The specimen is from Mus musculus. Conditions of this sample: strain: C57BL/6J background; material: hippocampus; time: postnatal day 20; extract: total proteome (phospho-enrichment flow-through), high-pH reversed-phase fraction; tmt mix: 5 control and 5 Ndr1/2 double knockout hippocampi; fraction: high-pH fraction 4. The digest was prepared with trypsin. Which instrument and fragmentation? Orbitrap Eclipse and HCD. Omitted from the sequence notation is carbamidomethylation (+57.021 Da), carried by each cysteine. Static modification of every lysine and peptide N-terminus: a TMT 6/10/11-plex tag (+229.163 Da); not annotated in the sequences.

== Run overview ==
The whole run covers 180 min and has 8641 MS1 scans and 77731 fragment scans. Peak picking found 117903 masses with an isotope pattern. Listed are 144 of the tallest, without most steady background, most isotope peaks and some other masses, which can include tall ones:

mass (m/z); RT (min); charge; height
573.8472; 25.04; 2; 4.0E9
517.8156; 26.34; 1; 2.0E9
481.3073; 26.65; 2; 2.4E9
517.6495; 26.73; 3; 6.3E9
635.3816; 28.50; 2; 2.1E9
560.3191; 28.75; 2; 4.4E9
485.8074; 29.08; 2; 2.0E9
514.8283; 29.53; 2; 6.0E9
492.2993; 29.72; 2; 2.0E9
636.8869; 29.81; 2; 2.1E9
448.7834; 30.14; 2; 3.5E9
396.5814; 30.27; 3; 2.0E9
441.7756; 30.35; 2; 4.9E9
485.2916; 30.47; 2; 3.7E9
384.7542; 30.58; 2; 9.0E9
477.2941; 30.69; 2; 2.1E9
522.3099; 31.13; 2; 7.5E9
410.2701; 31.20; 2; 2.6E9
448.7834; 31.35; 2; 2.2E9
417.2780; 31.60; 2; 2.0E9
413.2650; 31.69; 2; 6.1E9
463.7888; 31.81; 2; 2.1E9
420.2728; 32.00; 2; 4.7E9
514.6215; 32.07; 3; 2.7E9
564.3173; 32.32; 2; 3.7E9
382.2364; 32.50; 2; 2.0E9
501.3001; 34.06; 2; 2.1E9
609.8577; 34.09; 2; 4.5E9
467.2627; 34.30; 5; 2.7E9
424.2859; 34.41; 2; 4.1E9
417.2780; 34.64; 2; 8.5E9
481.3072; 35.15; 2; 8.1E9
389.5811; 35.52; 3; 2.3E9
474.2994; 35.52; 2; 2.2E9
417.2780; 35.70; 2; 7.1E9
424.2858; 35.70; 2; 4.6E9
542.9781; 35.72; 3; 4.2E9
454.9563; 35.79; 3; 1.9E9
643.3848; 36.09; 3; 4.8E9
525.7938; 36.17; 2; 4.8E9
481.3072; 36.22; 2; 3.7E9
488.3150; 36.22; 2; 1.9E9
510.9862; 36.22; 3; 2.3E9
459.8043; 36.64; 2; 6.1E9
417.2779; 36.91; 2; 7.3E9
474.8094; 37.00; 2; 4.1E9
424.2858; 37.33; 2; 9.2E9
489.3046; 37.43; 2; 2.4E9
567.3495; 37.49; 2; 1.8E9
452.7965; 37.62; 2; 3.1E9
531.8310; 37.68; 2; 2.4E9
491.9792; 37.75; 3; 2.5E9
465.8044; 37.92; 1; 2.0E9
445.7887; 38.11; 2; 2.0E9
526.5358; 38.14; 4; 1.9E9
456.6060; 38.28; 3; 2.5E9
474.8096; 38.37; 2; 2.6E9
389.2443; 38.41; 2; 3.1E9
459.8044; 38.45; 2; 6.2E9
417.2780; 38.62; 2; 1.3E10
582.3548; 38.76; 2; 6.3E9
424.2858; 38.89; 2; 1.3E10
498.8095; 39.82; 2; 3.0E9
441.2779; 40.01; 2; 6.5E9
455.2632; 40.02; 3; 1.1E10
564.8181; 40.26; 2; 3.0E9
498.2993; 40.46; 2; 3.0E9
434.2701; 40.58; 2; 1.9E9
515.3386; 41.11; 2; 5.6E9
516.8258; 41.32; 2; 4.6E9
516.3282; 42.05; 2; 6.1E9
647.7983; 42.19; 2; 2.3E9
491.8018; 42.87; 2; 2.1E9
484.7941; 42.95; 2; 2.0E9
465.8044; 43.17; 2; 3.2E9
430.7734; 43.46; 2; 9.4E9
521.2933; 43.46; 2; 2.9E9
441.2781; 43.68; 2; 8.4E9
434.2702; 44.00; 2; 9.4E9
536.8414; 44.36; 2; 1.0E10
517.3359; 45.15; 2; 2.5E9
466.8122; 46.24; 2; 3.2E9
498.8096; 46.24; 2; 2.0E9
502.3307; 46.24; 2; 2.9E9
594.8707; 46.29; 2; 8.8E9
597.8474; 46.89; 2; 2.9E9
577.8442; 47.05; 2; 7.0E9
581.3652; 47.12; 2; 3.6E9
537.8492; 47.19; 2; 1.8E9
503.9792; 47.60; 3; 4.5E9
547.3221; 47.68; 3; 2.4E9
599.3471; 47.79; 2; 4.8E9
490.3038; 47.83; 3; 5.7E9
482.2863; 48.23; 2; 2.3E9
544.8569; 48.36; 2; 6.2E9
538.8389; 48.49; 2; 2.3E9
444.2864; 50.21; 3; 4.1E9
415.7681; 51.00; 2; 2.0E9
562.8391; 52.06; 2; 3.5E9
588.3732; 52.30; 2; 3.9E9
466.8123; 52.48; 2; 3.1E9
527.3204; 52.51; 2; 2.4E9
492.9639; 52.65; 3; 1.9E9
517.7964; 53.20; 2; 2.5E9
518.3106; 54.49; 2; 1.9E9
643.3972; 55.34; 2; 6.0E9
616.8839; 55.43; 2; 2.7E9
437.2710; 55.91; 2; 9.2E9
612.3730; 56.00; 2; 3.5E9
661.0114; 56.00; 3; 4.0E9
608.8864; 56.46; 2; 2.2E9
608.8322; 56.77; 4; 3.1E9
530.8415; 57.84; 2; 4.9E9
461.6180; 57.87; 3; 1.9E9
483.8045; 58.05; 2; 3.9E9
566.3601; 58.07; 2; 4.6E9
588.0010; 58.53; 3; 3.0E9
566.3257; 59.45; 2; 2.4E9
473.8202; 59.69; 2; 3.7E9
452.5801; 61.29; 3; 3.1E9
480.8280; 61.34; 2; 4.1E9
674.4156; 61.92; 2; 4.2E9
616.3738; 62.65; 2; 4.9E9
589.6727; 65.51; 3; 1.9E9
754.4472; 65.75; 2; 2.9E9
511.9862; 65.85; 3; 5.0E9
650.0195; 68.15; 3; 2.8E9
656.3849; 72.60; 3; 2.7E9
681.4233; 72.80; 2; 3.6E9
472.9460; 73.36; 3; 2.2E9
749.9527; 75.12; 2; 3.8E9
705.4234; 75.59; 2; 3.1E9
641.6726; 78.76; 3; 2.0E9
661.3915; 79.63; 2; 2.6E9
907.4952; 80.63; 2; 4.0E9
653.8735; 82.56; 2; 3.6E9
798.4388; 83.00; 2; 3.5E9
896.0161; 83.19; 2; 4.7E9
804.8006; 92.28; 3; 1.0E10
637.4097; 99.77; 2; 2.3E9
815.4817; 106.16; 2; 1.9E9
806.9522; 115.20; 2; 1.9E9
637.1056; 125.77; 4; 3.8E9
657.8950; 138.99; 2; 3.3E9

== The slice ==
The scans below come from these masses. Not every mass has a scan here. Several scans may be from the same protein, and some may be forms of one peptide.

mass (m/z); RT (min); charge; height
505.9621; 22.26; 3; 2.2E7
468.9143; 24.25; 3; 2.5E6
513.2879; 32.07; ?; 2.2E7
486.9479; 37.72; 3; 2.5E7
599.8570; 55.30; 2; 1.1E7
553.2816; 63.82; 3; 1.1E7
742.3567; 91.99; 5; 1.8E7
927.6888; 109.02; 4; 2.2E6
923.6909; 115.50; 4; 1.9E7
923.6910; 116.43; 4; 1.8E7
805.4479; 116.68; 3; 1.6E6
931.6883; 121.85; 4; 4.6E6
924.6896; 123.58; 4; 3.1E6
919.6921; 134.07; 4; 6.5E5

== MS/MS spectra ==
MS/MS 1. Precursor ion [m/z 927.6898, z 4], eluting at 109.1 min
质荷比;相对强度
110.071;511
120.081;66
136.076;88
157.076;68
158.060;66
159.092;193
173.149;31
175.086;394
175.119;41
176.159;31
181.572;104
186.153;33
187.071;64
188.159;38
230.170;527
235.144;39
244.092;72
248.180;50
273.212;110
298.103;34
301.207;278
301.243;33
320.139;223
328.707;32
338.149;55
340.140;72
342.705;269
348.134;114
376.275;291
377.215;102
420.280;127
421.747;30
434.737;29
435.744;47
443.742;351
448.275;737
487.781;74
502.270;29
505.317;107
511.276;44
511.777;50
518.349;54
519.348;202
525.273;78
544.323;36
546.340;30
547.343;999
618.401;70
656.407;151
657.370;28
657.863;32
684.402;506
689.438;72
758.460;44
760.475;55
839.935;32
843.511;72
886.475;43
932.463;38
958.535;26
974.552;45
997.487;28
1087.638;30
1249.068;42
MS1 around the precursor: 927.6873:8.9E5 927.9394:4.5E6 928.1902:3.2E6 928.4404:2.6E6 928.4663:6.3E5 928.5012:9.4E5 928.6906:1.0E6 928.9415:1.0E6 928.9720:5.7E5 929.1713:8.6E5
Candidate: AFVHWYVGEGM(+15.99)EEGEFSEAREDM(+15.99)AALEK (uncertain); AFVHW(+15.99)YVGEGMEEGEFSEAREDM(+15.99)AALEK (outside chance); AFVHW(+15.99)YVGEGM(+15.99)EEGEFSEAREDMAALEK (outside chance)
The peaks do not settle the modification site.
Source protein: Tubulin alpha-1A chain (Tuba1a, P68369) (or a close relative)
Fragment annotation for the leading candidate: 110.071 -> imm H, 120.081 -> imm F, 136.076 -> imm Y, 159.092 -> imm W, 187.071 -> GE internal, 230.170 -> cleaved tag, 244.092 -> GEG internal, 273.212 -> a1, 301.207 -> b1, 342.705 -> b4++, 376.275 -> y1, 420.280 -> a2, 435.744 -> b5++, 448.275 -> b2, 505.317 -> y2, 511.777 -> y7++, 519.348 -> a3, 547.343 -> b3, 618.401 -> y3, 656.407 -> a4, 684.402 -> b4, 689.438 -> y4, 760.475 -> y5, 843.511 -> y6-CH4SO, 958.535 -> y7-CH4SO

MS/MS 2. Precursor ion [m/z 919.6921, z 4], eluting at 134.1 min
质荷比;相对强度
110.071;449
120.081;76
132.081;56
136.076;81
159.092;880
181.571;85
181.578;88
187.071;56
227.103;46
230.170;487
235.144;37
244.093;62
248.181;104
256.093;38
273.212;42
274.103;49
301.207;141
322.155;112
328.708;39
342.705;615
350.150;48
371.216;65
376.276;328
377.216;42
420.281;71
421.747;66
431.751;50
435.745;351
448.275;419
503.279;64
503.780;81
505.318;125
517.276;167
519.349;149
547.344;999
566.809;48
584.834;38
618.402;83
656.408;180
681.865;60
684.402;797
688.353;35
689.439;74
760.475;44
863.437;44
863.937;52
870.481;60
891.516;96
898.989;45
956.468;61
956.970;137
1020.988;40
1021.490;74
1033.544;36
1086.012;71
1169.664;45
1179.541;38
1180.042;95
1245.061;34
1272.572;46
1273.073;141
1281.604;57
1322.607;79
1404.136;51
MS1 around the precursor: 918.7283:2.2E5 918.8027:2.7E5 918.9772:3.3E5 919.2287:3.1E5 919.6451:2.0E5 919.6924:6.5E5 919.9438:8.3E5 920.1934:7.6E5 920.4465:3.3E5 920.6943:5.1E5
Candidate: AFVHWYVGEGMEEGEFSEAREDMAALEK (secure)
Source protein: Tubulin alpha-1A chain (Tuba1a, P68369) (or a close relative)
Fragment annotation: 110.071 -> imm H, 120.081 -> imm F, 136.076 -> imm Y, 159.092 -> imm W, 187.071 -> GE internal, 230.170 -> cleaved tag, 244.093 -> GEG internal, 273.212 -> a1, 301.207 -> b1, 322.155 -> WY-CO internal, 342.705 -> b4++, 350.150 -> WY internal, 376.276 -> y1, 420.281 -> a2, 435.745 -> b5++, 448.275 -> b2, 503.780 -> y7++, 505.318 -> y2, 517.276 -> b6++, 519.349 -> a3, 547.344 -> b3, 566.809 -> b7++, 618.402 -> y3, 656.408 -> a4, 681.865 -> y10++, 684.402 -> b4, 688.353 -> b10++, 689.439 -> y4, 760.475 -> y5, 863.437 -> y13++, 863.937 -> y13++ isotope, 870.481 -> b5, 891.516 -> y6, 956.468 -> y15++, 956.970 -> y15++ isotope, 1020.988 -> y16++, 1021.490 -> y16++ isotope, 1033.544 -> b6, 1179.541 -> y19++, 1180.042 -> y19++ isotope, 1272.572 -> y21++

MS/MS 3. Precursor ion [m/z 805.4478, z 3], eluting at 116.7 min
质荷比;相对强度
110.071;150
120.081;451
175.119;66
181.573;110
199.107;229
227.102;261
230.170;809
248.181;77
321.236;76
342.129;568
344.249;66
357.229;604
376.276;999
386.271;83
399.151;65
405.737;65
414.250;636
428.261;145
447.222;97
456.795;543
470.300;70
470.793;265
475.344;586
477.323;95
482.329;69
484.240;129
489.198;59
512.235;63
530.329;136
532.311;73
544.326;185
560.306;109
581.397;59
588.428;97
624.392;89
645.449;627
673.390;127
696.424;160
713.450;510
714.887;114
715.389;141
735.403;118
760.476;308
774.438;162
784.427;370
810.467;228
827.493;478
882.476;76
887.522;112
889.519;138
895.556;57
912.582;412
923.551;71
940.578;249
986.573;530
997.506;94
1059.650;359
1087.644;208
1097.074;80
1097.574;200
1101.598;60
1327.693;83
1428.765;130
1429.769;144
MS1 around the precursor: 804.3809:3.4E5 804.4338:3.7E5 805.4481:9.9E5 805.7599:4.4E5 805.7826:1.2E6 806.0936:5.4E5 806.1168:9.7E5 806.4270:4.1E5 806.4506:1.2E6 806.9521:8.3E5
Candidate: RLVDNIFPEDPEDGLVK (secure)
Source protein: Protein EFR3 homolog B (Efr3b, Q6ZQ18)
Fragment annotation: 120.081 -> imm F, 199.107 -> PE-CO internal, 227.102 -> PE internal, 230.170 -> cleaved tag, 342.129 -> PED internal, 357.229 -> b4++, 376.276 -> y1, 386.271 -> b1, 399.151 -> PEDG internal, 405.737 -> b5-NH3++, 414.250 -> b5++, 470.793 -> b6++, 475.344 -> y2, 482.329 -> b2-NH3, 489.198 -> FPED internal, 512.235 -> PEDGL internal, 544.326 -> b7++, 581.397 -> b3-NH3, 588.428 -> y3, 645.449 -> y4, 696.424 -> b4-NH3, 713.450 -> b4, 714.887 -> b10++, 715.389 -> b10++ isotope, 760.476 -> y5, 810.467 -> b5-NH3, 827.493 -> b5, 889.519 -> y6, 912.582 -> a6, 923.551 -> b6-NH3, 940.578 -> b6, 986.573 -> y7, 1059.650 -> a7, 1087.644 -> b7, 1101.598 -> y8, 1327.693 -> y10, 1428.765 -> b10, 1429.769 -> b10 isotope

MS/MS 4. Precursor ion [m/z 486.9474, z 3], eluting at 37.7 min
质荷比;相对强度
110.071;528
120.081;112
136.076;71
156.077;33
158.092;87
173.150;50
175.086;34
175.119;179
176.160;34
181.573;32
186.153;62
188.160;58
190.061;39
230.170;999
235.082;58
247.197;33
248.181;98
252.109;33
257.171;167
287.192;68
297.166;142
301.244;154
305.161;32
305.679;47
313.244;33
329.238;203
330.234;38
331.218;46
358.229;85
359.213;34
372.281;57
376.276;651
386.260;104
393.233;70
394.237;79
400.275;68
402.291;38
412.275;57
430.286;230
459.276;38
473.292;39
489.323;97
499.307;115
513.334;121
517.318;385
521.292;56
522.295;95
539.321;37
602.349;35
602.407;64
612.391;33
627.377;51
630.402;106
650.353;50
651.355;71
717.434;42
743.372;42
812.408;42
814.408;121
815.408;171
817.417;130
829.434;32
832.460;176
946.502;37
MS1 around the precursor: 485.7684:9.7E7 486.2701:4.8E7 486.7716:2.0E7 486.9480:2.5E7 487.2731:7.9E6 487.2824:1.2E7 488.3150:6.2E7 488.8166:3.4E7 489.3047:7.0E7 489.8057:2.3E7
Candidate: VTSLSDNHK (secure)
Source protein: m-AAA protease-interacting protein 1, mitochondrial (Maip1, Q8BHE8)
Fragment annotation: 110.071 -> imm H, 230.170 -> cleaved tag, 252.109 -> NH internal, 257.171 -> y2++, 301.244 -> a1, 305.679 -> y3-NH3++, 329.238 -> b1, 376.276 -> y1, 402.291 -> a2, 412.275 -> b2-H2O, 430.286 -> b2, 489.323 -> a3, 499.307 -> b3-H2O, 513.334 -> y2, 517.318 -> b3, 602.407 -> a4, 612.391 -> b4-H2O, 627.377 -> y3, 630.402 -> b4, 717.434 -> b5, 812.408 -> y5-NH3, 829.434 -> y5, 832.460 -> b6, 946.502 -> b7

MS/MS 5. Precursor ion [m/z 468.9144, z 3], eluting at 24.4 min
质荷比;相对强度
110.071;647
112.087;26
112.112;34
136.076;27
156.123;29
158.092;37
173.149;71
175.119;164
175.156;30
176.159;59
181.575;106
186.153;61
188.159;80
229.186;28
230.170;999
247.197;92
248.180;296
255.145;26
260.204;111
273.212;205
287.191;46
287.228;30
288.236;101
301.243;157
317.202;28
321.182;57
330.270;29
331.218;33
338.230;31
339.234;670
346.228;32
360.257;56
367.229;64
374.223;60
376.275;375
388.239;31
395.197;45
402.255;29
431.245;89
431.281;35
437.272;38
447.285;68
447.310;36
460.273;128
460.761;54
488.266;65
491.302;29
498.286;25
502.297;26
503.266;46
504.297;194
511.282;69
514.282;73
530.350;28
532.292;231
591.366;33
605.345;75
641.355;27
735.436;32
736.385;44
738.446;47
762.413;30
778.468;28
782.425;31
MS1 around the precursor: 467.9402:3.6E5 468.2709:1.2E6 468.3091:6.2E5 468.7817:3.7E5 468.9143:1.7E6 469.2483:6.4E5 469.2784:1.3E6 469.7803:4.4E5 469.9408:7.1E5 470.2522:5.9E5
Candidate: GSGTHMNDK (secure)
Source protein: Basigin (Bsg, P18572)
Fragment annotation: 110.071 -> imm H, 230.170 -> cleaved tag, 287.191 -> b1, 346.228 -> a2, 374.223 -> b2, 376.275 -> y1, 431.245 -> b3, 491.302 -> y2, 504.297 -> a4, 514.282 -> b4-H2O, 532.292 -> b4, 605.345 -> y3, 736.385 -> y4

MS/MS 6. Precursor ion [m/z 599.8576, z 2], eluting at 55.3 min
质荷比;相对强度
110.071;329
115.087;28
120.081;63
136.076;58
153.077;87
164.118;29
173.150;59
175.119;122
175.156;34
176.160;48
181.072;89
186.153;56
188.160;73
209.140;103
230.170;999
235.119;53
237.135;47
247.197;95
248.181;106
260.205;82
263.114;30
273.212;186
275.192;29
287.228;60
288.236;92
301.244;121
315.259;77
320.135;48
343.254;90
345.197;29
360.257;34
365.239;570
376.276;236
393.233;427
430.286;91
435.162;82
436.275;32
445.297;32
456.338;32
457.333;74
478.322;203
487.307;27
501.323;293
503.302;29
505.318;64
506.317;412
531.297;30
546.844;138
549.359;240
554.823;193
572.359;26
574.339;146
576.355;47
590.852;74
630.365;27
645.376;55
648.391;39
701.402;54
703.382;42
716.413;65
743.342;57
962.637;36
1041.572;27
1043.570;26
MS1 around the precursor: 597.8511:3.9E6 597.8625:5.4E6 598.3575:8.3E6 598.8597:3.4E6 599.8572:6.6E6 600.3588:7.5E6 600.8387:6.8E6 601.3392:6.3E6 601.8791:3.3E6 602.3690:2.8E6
Candidate: LGSSAAPIPR picked at isotope +1 (uncertain)
Source protein: m-AAA protease-interacting protein 1, mitochondrial (Maip1, Q8BHE8), if the peptide is right
Fragment annotation: 175.119 -> y1, 230.170 -> cleaved tag, 315.259 -> a1, 343.254 -> b1, 487.307 -> b3, 574.339 -> b4, 590.852 -> prec-NH3++, 645.376 -> b5, 716.413 -> b6

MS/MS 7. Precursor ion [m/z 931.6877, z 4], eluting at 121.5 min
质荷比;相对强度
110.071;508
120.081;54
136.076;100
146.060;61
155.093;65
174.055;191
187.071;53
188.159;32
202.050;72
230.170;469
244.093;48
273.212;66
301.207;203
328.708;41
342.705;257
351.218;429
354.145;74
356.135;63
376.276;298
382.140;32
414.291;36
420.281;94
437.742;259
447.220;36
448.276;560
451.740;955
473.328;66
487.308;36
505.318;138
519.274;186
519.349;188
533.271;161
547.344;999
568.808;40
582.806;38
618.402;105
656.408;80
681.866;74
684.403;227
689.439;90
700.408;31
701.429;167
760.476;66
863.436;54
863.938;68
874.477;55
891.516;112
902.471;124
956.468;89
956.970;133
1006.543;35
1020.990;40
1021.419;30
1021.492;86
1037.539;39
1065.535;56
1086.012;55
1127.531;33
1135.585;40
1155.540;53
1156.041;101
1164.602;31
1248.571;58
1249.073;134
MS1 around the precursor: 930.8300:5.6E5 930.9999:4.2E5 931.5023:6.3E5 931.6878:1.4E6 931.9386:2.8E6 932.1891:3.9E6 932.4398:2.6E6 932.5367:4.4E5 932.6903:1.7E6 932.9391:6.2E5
Relative to scan 2, this peptide measures about 47.98 Da heavier. The peaks in common include that scan's y3, y4, y5, y6, y10++, y13++, y15++ and y16++.
Candidate: AFVHW(+31.99)YVGEGM(+15.99)EEGEFSEAREDMAALEK (probable)
Source protein: Tubulin alpha-1A chain (Tuba1a, P68369) (or a close relative)
Fragment annotation: 110.071 -> imm H, 120.081 -> imm F, 136.076 -> imm Y, 187.071 -> GE internal, 230.170 -> cleaved tag, 244.093 -> GEG internal, 273.212 -> a1, 301.207 -> b1, 342.705 -> b4++, 354.145 -> W(+31.99)Y-CO internal, 356.135 -> HW(+31.99) internal, 376.276 -> y1, 382.140 -> W(+31.99)Y internal, 420.281 -> a2, 448.276 -> b2, 451.740 -> b5++, 487.308 -> y2-H2O, 505.318 -> y2, 519.349 -> a3, 533.271 -> b6++, 547.344 -> b3, 582.806 -> b7++, 618.402 -> y3, 656.408 -> a4, 681.866 -> y10++, 684.403 -> b4, 689.439 -> y4, 760.476 -> y5, 863.436 -> y13++, 863.938 -> y13++ isotope, 874.477 -> a5, 891.516 -> y6, 902.471 -> b5, 956.468 -> y15++, 956.970 -> y15++ isotope, 1006.543 -> y7, 1020.990 -> y16++, 1021.492 -> y16++ isotope, 1037.539 -> a6, 1065.535 -> b6, 1135.585 -> y8, 1164.602 -> b7

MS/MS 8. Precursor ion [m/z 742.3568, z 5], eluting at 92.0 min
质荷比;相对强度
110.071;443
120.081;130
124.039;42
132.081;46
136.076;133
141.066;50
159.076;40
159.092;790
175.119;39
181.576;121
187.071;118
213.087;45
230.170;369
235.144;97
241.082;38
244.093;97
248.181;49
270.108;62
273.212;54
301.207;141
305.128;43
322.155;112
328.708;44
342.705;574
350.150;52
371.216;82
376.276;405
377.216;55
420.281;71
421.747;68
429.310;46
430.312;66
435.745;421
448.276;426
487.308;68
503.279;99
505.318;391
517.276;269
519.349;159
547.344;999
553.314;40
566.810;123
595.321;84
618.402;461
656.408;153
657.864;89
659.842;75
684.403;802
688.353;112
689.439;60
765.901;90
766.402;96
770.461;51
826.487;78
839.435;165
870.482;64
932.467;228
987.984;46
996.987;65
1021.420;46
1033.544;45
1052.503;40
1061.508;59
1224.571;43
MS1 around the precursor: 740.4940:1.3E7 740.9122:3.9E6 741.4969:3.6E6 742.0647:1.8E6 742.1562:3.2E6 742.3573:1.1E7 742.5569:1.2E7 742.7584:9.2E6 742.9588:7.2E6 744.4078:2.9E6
Against scan 7, the neutral mass is about 15.97 Da lighter. The peaks in common include scan 7's b2, b3, b4, b4++, y1, y2, y3 and y4.
Candidate: AFVHWYVGEGM(+15.99)EEGEFSEAREDM(+15.99)AALEK (secure)
Source protein: Tubulin alpha-1A chain (Tuba1a, P68369) (or a close relative)
Fragment annotation: 110.071 -> imm H, 120.081 -> imm F, 136.076 -> imm Y, 159.076 -> GE-CO internal, 159.092 -> imm W, 187.071 -> GE internal, 230.170 -> cleaved tag, 244.093 -> GEG internal, 273.212 -> a1, 301.207 -> b1, 322.155 -> WY-CO internal, 342.705 -> b4++, 350.150 -> WY internal, 376.276 -> y1, 420.281 -> a2, 435.745 -> b5++, 448.276 -> b2, 487.308 -> y2-H2O, 505.318 -> y2, 517.276 -> b6++, 519.349 -> a3, 547.344 -> b3, 566.810 -> b7++, 595.321 -> b8++, 618.402 -> y3, 656.408 -> a4, 659.842 -> b9++, 684.403 -> b4, 688.353 -> b10++, 689.439 -> y4, 870.482 -> b5, 1033.544 -> b6

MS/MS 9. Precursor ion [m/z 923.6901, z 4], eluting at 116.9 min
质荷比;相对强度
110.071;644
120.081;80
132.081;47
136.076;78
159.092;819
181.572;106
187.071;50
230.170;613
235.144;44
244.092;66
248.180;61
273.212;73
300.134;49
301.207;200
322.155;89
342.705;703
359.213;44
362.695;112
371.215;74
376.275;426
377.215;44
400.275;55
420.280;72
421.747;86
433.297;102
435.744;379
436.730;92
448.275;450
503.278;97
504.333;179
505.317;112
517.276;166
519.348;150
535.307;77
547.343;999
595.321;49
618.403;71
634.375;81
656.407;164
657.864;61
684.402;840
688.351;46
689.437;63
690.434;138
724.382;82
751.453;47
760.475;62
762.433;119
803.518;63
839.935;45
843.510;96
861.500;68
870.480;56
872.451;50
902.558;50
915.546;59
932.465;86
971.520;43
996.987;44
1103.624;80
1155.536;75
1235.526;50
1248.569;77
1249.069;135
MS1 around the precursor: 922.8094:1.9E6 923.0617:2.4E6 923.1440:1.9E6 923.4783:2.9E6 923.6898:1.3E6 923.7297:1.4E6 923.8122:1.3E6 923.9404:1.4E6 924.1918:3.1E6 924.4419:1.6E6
Candidate: AFVHWYVGEGMEEGEFSEAREDM(+15.99)AALEK (uncertain); AFVHWYVGEGM(+15.99)EEGEFSEAREDMAALEK (uncertain)
The peaks do not settle the modification site.
Source protein: Tubulin alpha-1A chain (Tuba1a, P68369) (or a close relative)
Fragment annotation for the leading candidate: 110.071 -> imm H, 120.081 -> imm F, 136.076 -> imm Y, 159.092 -> imm W, 187.071 -> GE internal, 230.170 -> cleaved tag, 244.092 -> GEG internal, 273.212 -> a1, 301.207 -> b1, 342.705 -> b4++, 376.275 -> y1, 420.280 -> a2, 435.744 -> b5++, 448.275 -> b2, 505.317 -> y2, 517.276 -> b6++, 519.348 -> a3, 547.343 -> b3, 595.321 -> b8++, 618.403 -> y3, 656.407 -> a4, 684.402 -> b4, 688.351 -> b10++, 689.437 -> y4, 760.475 -> y5, 843.510 -> y6-CH4SO, 870.480 -> b5

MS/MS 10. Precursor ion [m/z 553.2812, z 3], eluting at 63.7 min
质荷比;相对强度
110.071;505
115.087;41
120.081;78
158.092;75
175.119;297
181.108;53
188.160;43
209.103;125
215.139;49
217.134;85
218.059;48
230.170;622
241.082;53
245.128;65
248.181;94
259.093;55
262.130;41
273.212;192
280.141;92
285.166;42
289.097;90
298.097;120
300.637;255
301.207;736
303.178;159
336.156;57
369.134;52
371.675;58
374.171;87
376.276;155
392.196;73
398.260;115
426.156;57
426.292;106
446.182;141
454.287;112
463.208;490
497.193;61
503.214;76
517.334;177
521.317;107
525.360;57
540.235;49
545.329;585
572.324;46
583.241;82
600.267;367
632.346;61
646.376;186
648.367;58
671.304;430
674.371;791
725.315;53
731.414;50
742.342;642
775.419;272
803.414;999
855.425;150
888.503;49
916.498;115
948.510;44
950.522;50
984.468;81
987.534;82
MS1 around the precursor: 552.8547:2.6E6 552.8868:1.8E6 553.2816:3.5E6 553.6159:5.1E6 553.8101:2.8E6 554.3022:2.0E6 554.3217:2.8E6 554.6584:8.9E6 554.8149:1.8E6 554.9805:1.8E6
Candidate: APFEEIAAHCGAR (secure)
Source protein: Protein EFR3 homolog B (Efr3b, Q6ZQ18)
Fragment annotation: 110.071 -> imm H, 120.081 -> imm F, 158.092 -> y1-NH3, 175.119 -> y1, 181.108 -> AH-CO internal, 209.103 -> AH internal, 217.134 -> PF-CO internal, 218.059 -> CG internal, 230.170 -> cleaved tag, 241.082 -> EE-H2O internal, 245.128 -> PF internal, 259.093 -> EE internal, 273.212 -> a1, 280.141 -> AAH internal, 285.166 -> y3-H2O, 289.097 -> CGA internal, 298.097 -> HC internal, 300.637 -> y5++, 301.207 -> b1, 303.178 -> y3, 336.156 -> y6++, 369.134 -> AHC internal, 371.675 -> y7++, 374.171 -> PFE internal, 398.260 -> b2, 426.156 -> AHCG internal, 446.182 -> y4-NH3, 463.208 -> y4, 503.214 -> PFEE internal, 517.334 -> a3, 545.329 -> b3, 583.241 -> y5-NH3, 600.267 -> y5, 646.376 -> a4, 671.304 -> y6, 674.371 -> b4, 725.315 -> y7-NH3, 742.342 -> y7, 775.419 -> a5, 803.414 -> b5, 855.425 -> y8, 888.503 -> a6, 916.498 -> b6, 984.468 -> y9, 987.534 -> b7

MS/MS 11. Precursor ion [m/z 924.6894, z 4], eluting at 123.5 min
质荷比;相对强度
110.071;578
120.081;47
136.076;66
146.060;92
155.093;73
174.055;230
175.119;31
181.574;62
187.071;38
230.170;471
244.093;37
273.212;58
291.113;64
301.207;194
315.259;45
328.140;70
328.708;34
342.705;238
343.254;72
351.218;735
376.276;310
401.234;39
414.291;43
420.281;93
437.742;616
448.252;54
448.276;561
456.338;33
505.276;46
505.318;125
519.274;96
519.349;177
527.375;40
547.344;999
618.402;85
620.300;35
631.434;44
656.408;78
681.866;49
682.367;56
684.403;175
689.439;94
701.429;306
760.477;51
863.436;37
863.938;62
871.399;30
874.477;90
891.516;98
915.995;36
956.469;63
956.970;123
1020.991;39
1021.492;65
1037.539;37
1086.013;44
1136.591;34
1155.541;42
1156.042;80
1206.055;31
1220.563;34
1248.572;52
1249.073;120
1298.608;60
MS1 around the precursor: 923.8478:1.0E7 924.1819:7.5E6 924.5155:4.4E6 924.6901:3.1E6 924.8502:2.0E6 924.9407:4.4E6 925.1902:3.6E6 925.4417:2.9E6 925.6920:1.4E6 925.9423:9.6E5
Relative to scan 8, the neutral mass is about 12.02 Da lighter. Shared peaks include scan 8's b2, b3, b4, b4++, y1, y2, y3 and y4.
Candidate: AFVHW(+3.99)YVGEGM(+15.99)EEGEFSEAREDMAALEK (probable)
Source protein: Tubulin alpha-1A chain (Tuba1a, P68369) (or a close relative)
Fragment annotation: 110.071 -> imm H, 120.081 -> imm F, 136.076 -> imm Y, 187.071 -> GE internal, 230.170 -> cleaved tag, 244.093 -> GEG internal, 273.212 -> a1, 301.207 -> b1, 328.140 -> HW(+3.99) internal, 342.705 -> b4++, 376.276 -> y1, 420.281 -> a2, 437.742 -> b5++, 448.276 -> b2, 505.318 -> y2, 519.274 -> b6++, 519.349 -> a3, 547.344 -> b3, 618.402 -> y3, 656.408 -> a4, 681.866 -> y10++, 682.367 -> y10++ isotope, 684.403 -> b4, 689.439 -> y4, 760.477 -> y5, 863.436 -> y13++, 863.938 -> y13++ isotope, 874.477 -> b5, 891.516 -> y6, 956.469 -> y15++, 956.970 -> y15++ isotope, 1020.991 -> y16++, 1021.492 -> y16++ isotope, 1037.539 -> b6

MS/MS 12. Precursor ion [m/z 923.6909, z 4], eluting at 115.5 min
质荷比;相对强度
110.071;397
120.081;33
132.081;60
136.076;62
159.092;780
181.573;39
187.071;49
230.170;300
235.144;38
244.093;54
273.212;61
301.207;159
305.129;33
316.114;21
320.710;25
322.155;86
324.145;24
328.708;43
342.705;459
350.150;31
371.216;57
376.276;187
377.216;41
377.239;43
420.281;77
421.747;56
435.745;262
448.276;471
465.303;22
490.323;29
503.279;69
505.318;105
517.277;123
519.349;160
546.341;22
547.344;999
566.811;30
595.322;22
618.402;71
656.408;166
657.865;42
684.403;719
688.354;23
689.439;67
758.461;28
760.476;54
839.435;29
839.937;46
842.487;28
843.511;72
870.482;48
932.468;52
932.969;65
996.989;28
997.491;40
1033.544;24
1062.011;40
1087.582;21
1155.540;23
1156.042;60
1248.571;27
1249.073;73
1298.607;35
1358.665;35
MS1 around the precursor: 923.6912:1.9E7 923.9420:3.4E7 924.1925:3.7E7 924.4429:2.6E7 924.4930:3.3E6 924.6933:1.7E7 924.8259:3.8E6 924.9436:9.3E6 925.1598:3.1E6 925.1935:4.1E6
Compared with scan 8, this peptide measures about 16.01 Da lighter. The peaks in common include scan 8's b6++, b7++, b8++, b10++, y1, y2, y3 and y4.
Candidate: AFVHWYVGEGM(+15.99)EEGEFSEAREDMAALEK (uncertain); AFVHWYVGEGMEEGEFSEAREDM(+15.99)AALEK (uncertain)
The peaks do not settle the modification site.
Source protein: Tubulin alpha-1A chain (Tuba1a, P68369) (or a close relative)
Fragment annotation for the leading candidate: 110.071 -> imm H, 120.081 -> imm F, 136.076 -> imm Y, 159.092 -> imm W, 187.071 -> GE internal, 230.170 -> cleaved tag, 244.093 -> GEG internal, 273.212 -> a1, 301.207 -> b1, 316.114 -> EEG internal, 322.155 -> WY-CO internal, 324.145 -> HW internal, 342.705 -> b4++, 350.150 -> WY internal, 376.276 -> y1, 420.281 -> a2, 435.745 -> b5++, 448.276 -> b2, 505.318 -> y2, 517.277 -> b6++, 519.349 -> a3, 547.344 -> b3, 566.811 -> b7++, 595.322 -> b8++, 618.402 -> y3, 656.408 -> a4, 684.403 -> b4, 688.354 -> b10++, 689.439 -> y4, 760.476 -> y5, 842.487 -> a5, 870.482 -> b5, 1033.544 -> b6

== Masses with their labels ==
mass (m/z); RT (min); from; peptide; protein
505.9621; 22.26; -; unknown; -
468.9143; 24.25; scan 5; GSGTHMNDK; Bsg
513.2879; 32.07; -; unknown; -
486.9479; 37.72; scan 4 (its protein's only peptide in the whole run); VTSLSDNHK; Maip1 (rests on one peptide)
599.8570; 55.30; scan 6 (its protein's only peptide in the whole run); LGSSAAPIPR picked at isotope +1 (uncertain); Maip1, if the peptide is right (rests on one peptide)
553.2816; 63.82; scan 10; APFEEIAAHCGAR; Efr3b
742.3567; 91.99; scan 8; AFVHWYVGEGM(+15.99)EEGEFSEAREDM(+15.99)AALEK; Tuba1a (or a close relative)
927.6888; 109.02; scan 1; AFVHWYVGEGM(+15.99)EEGEFSEAREDM(+15.99)AALEK (site uncertain); Tuba1a (or a close relative)
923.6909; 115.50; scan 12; AFVHWYVGEGM(+15.99)EEGEFSEAREDMAALEK (site uncertain); Tuba1a (or a close relative)
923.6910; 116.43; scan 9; AFVHWYVGEGMEEGEFSEAREDM(+15.99)AALEK (site uncertain); Tuba1a (or a close relative)
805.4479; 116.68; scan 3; RLVDNIFPEDPEDGLVK; Efr3b
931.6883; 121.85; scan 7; AFVHW(+31.99)YVGEGM(+15.99)EEGEFSEAREDMAALEK; Tuba1a (or a close relative)
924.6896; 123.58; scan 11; AFVHW(+3.99)YVGEGM(+15.99)EEGEFSEAREDMAALEK; Tuba1a (or a close relative)
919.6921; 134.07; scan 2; AFVHWYVGEGMEEGEFSEAREDMAALEK; Tuba1a (or a close relative)

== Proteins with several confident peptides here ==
- Scans 3 and 10: 2 peptides of Protein EFR3 homolog B (Efr3b, Q6ZQ18). These scans cover residues 17-33 and 754-766 of its 817 residues.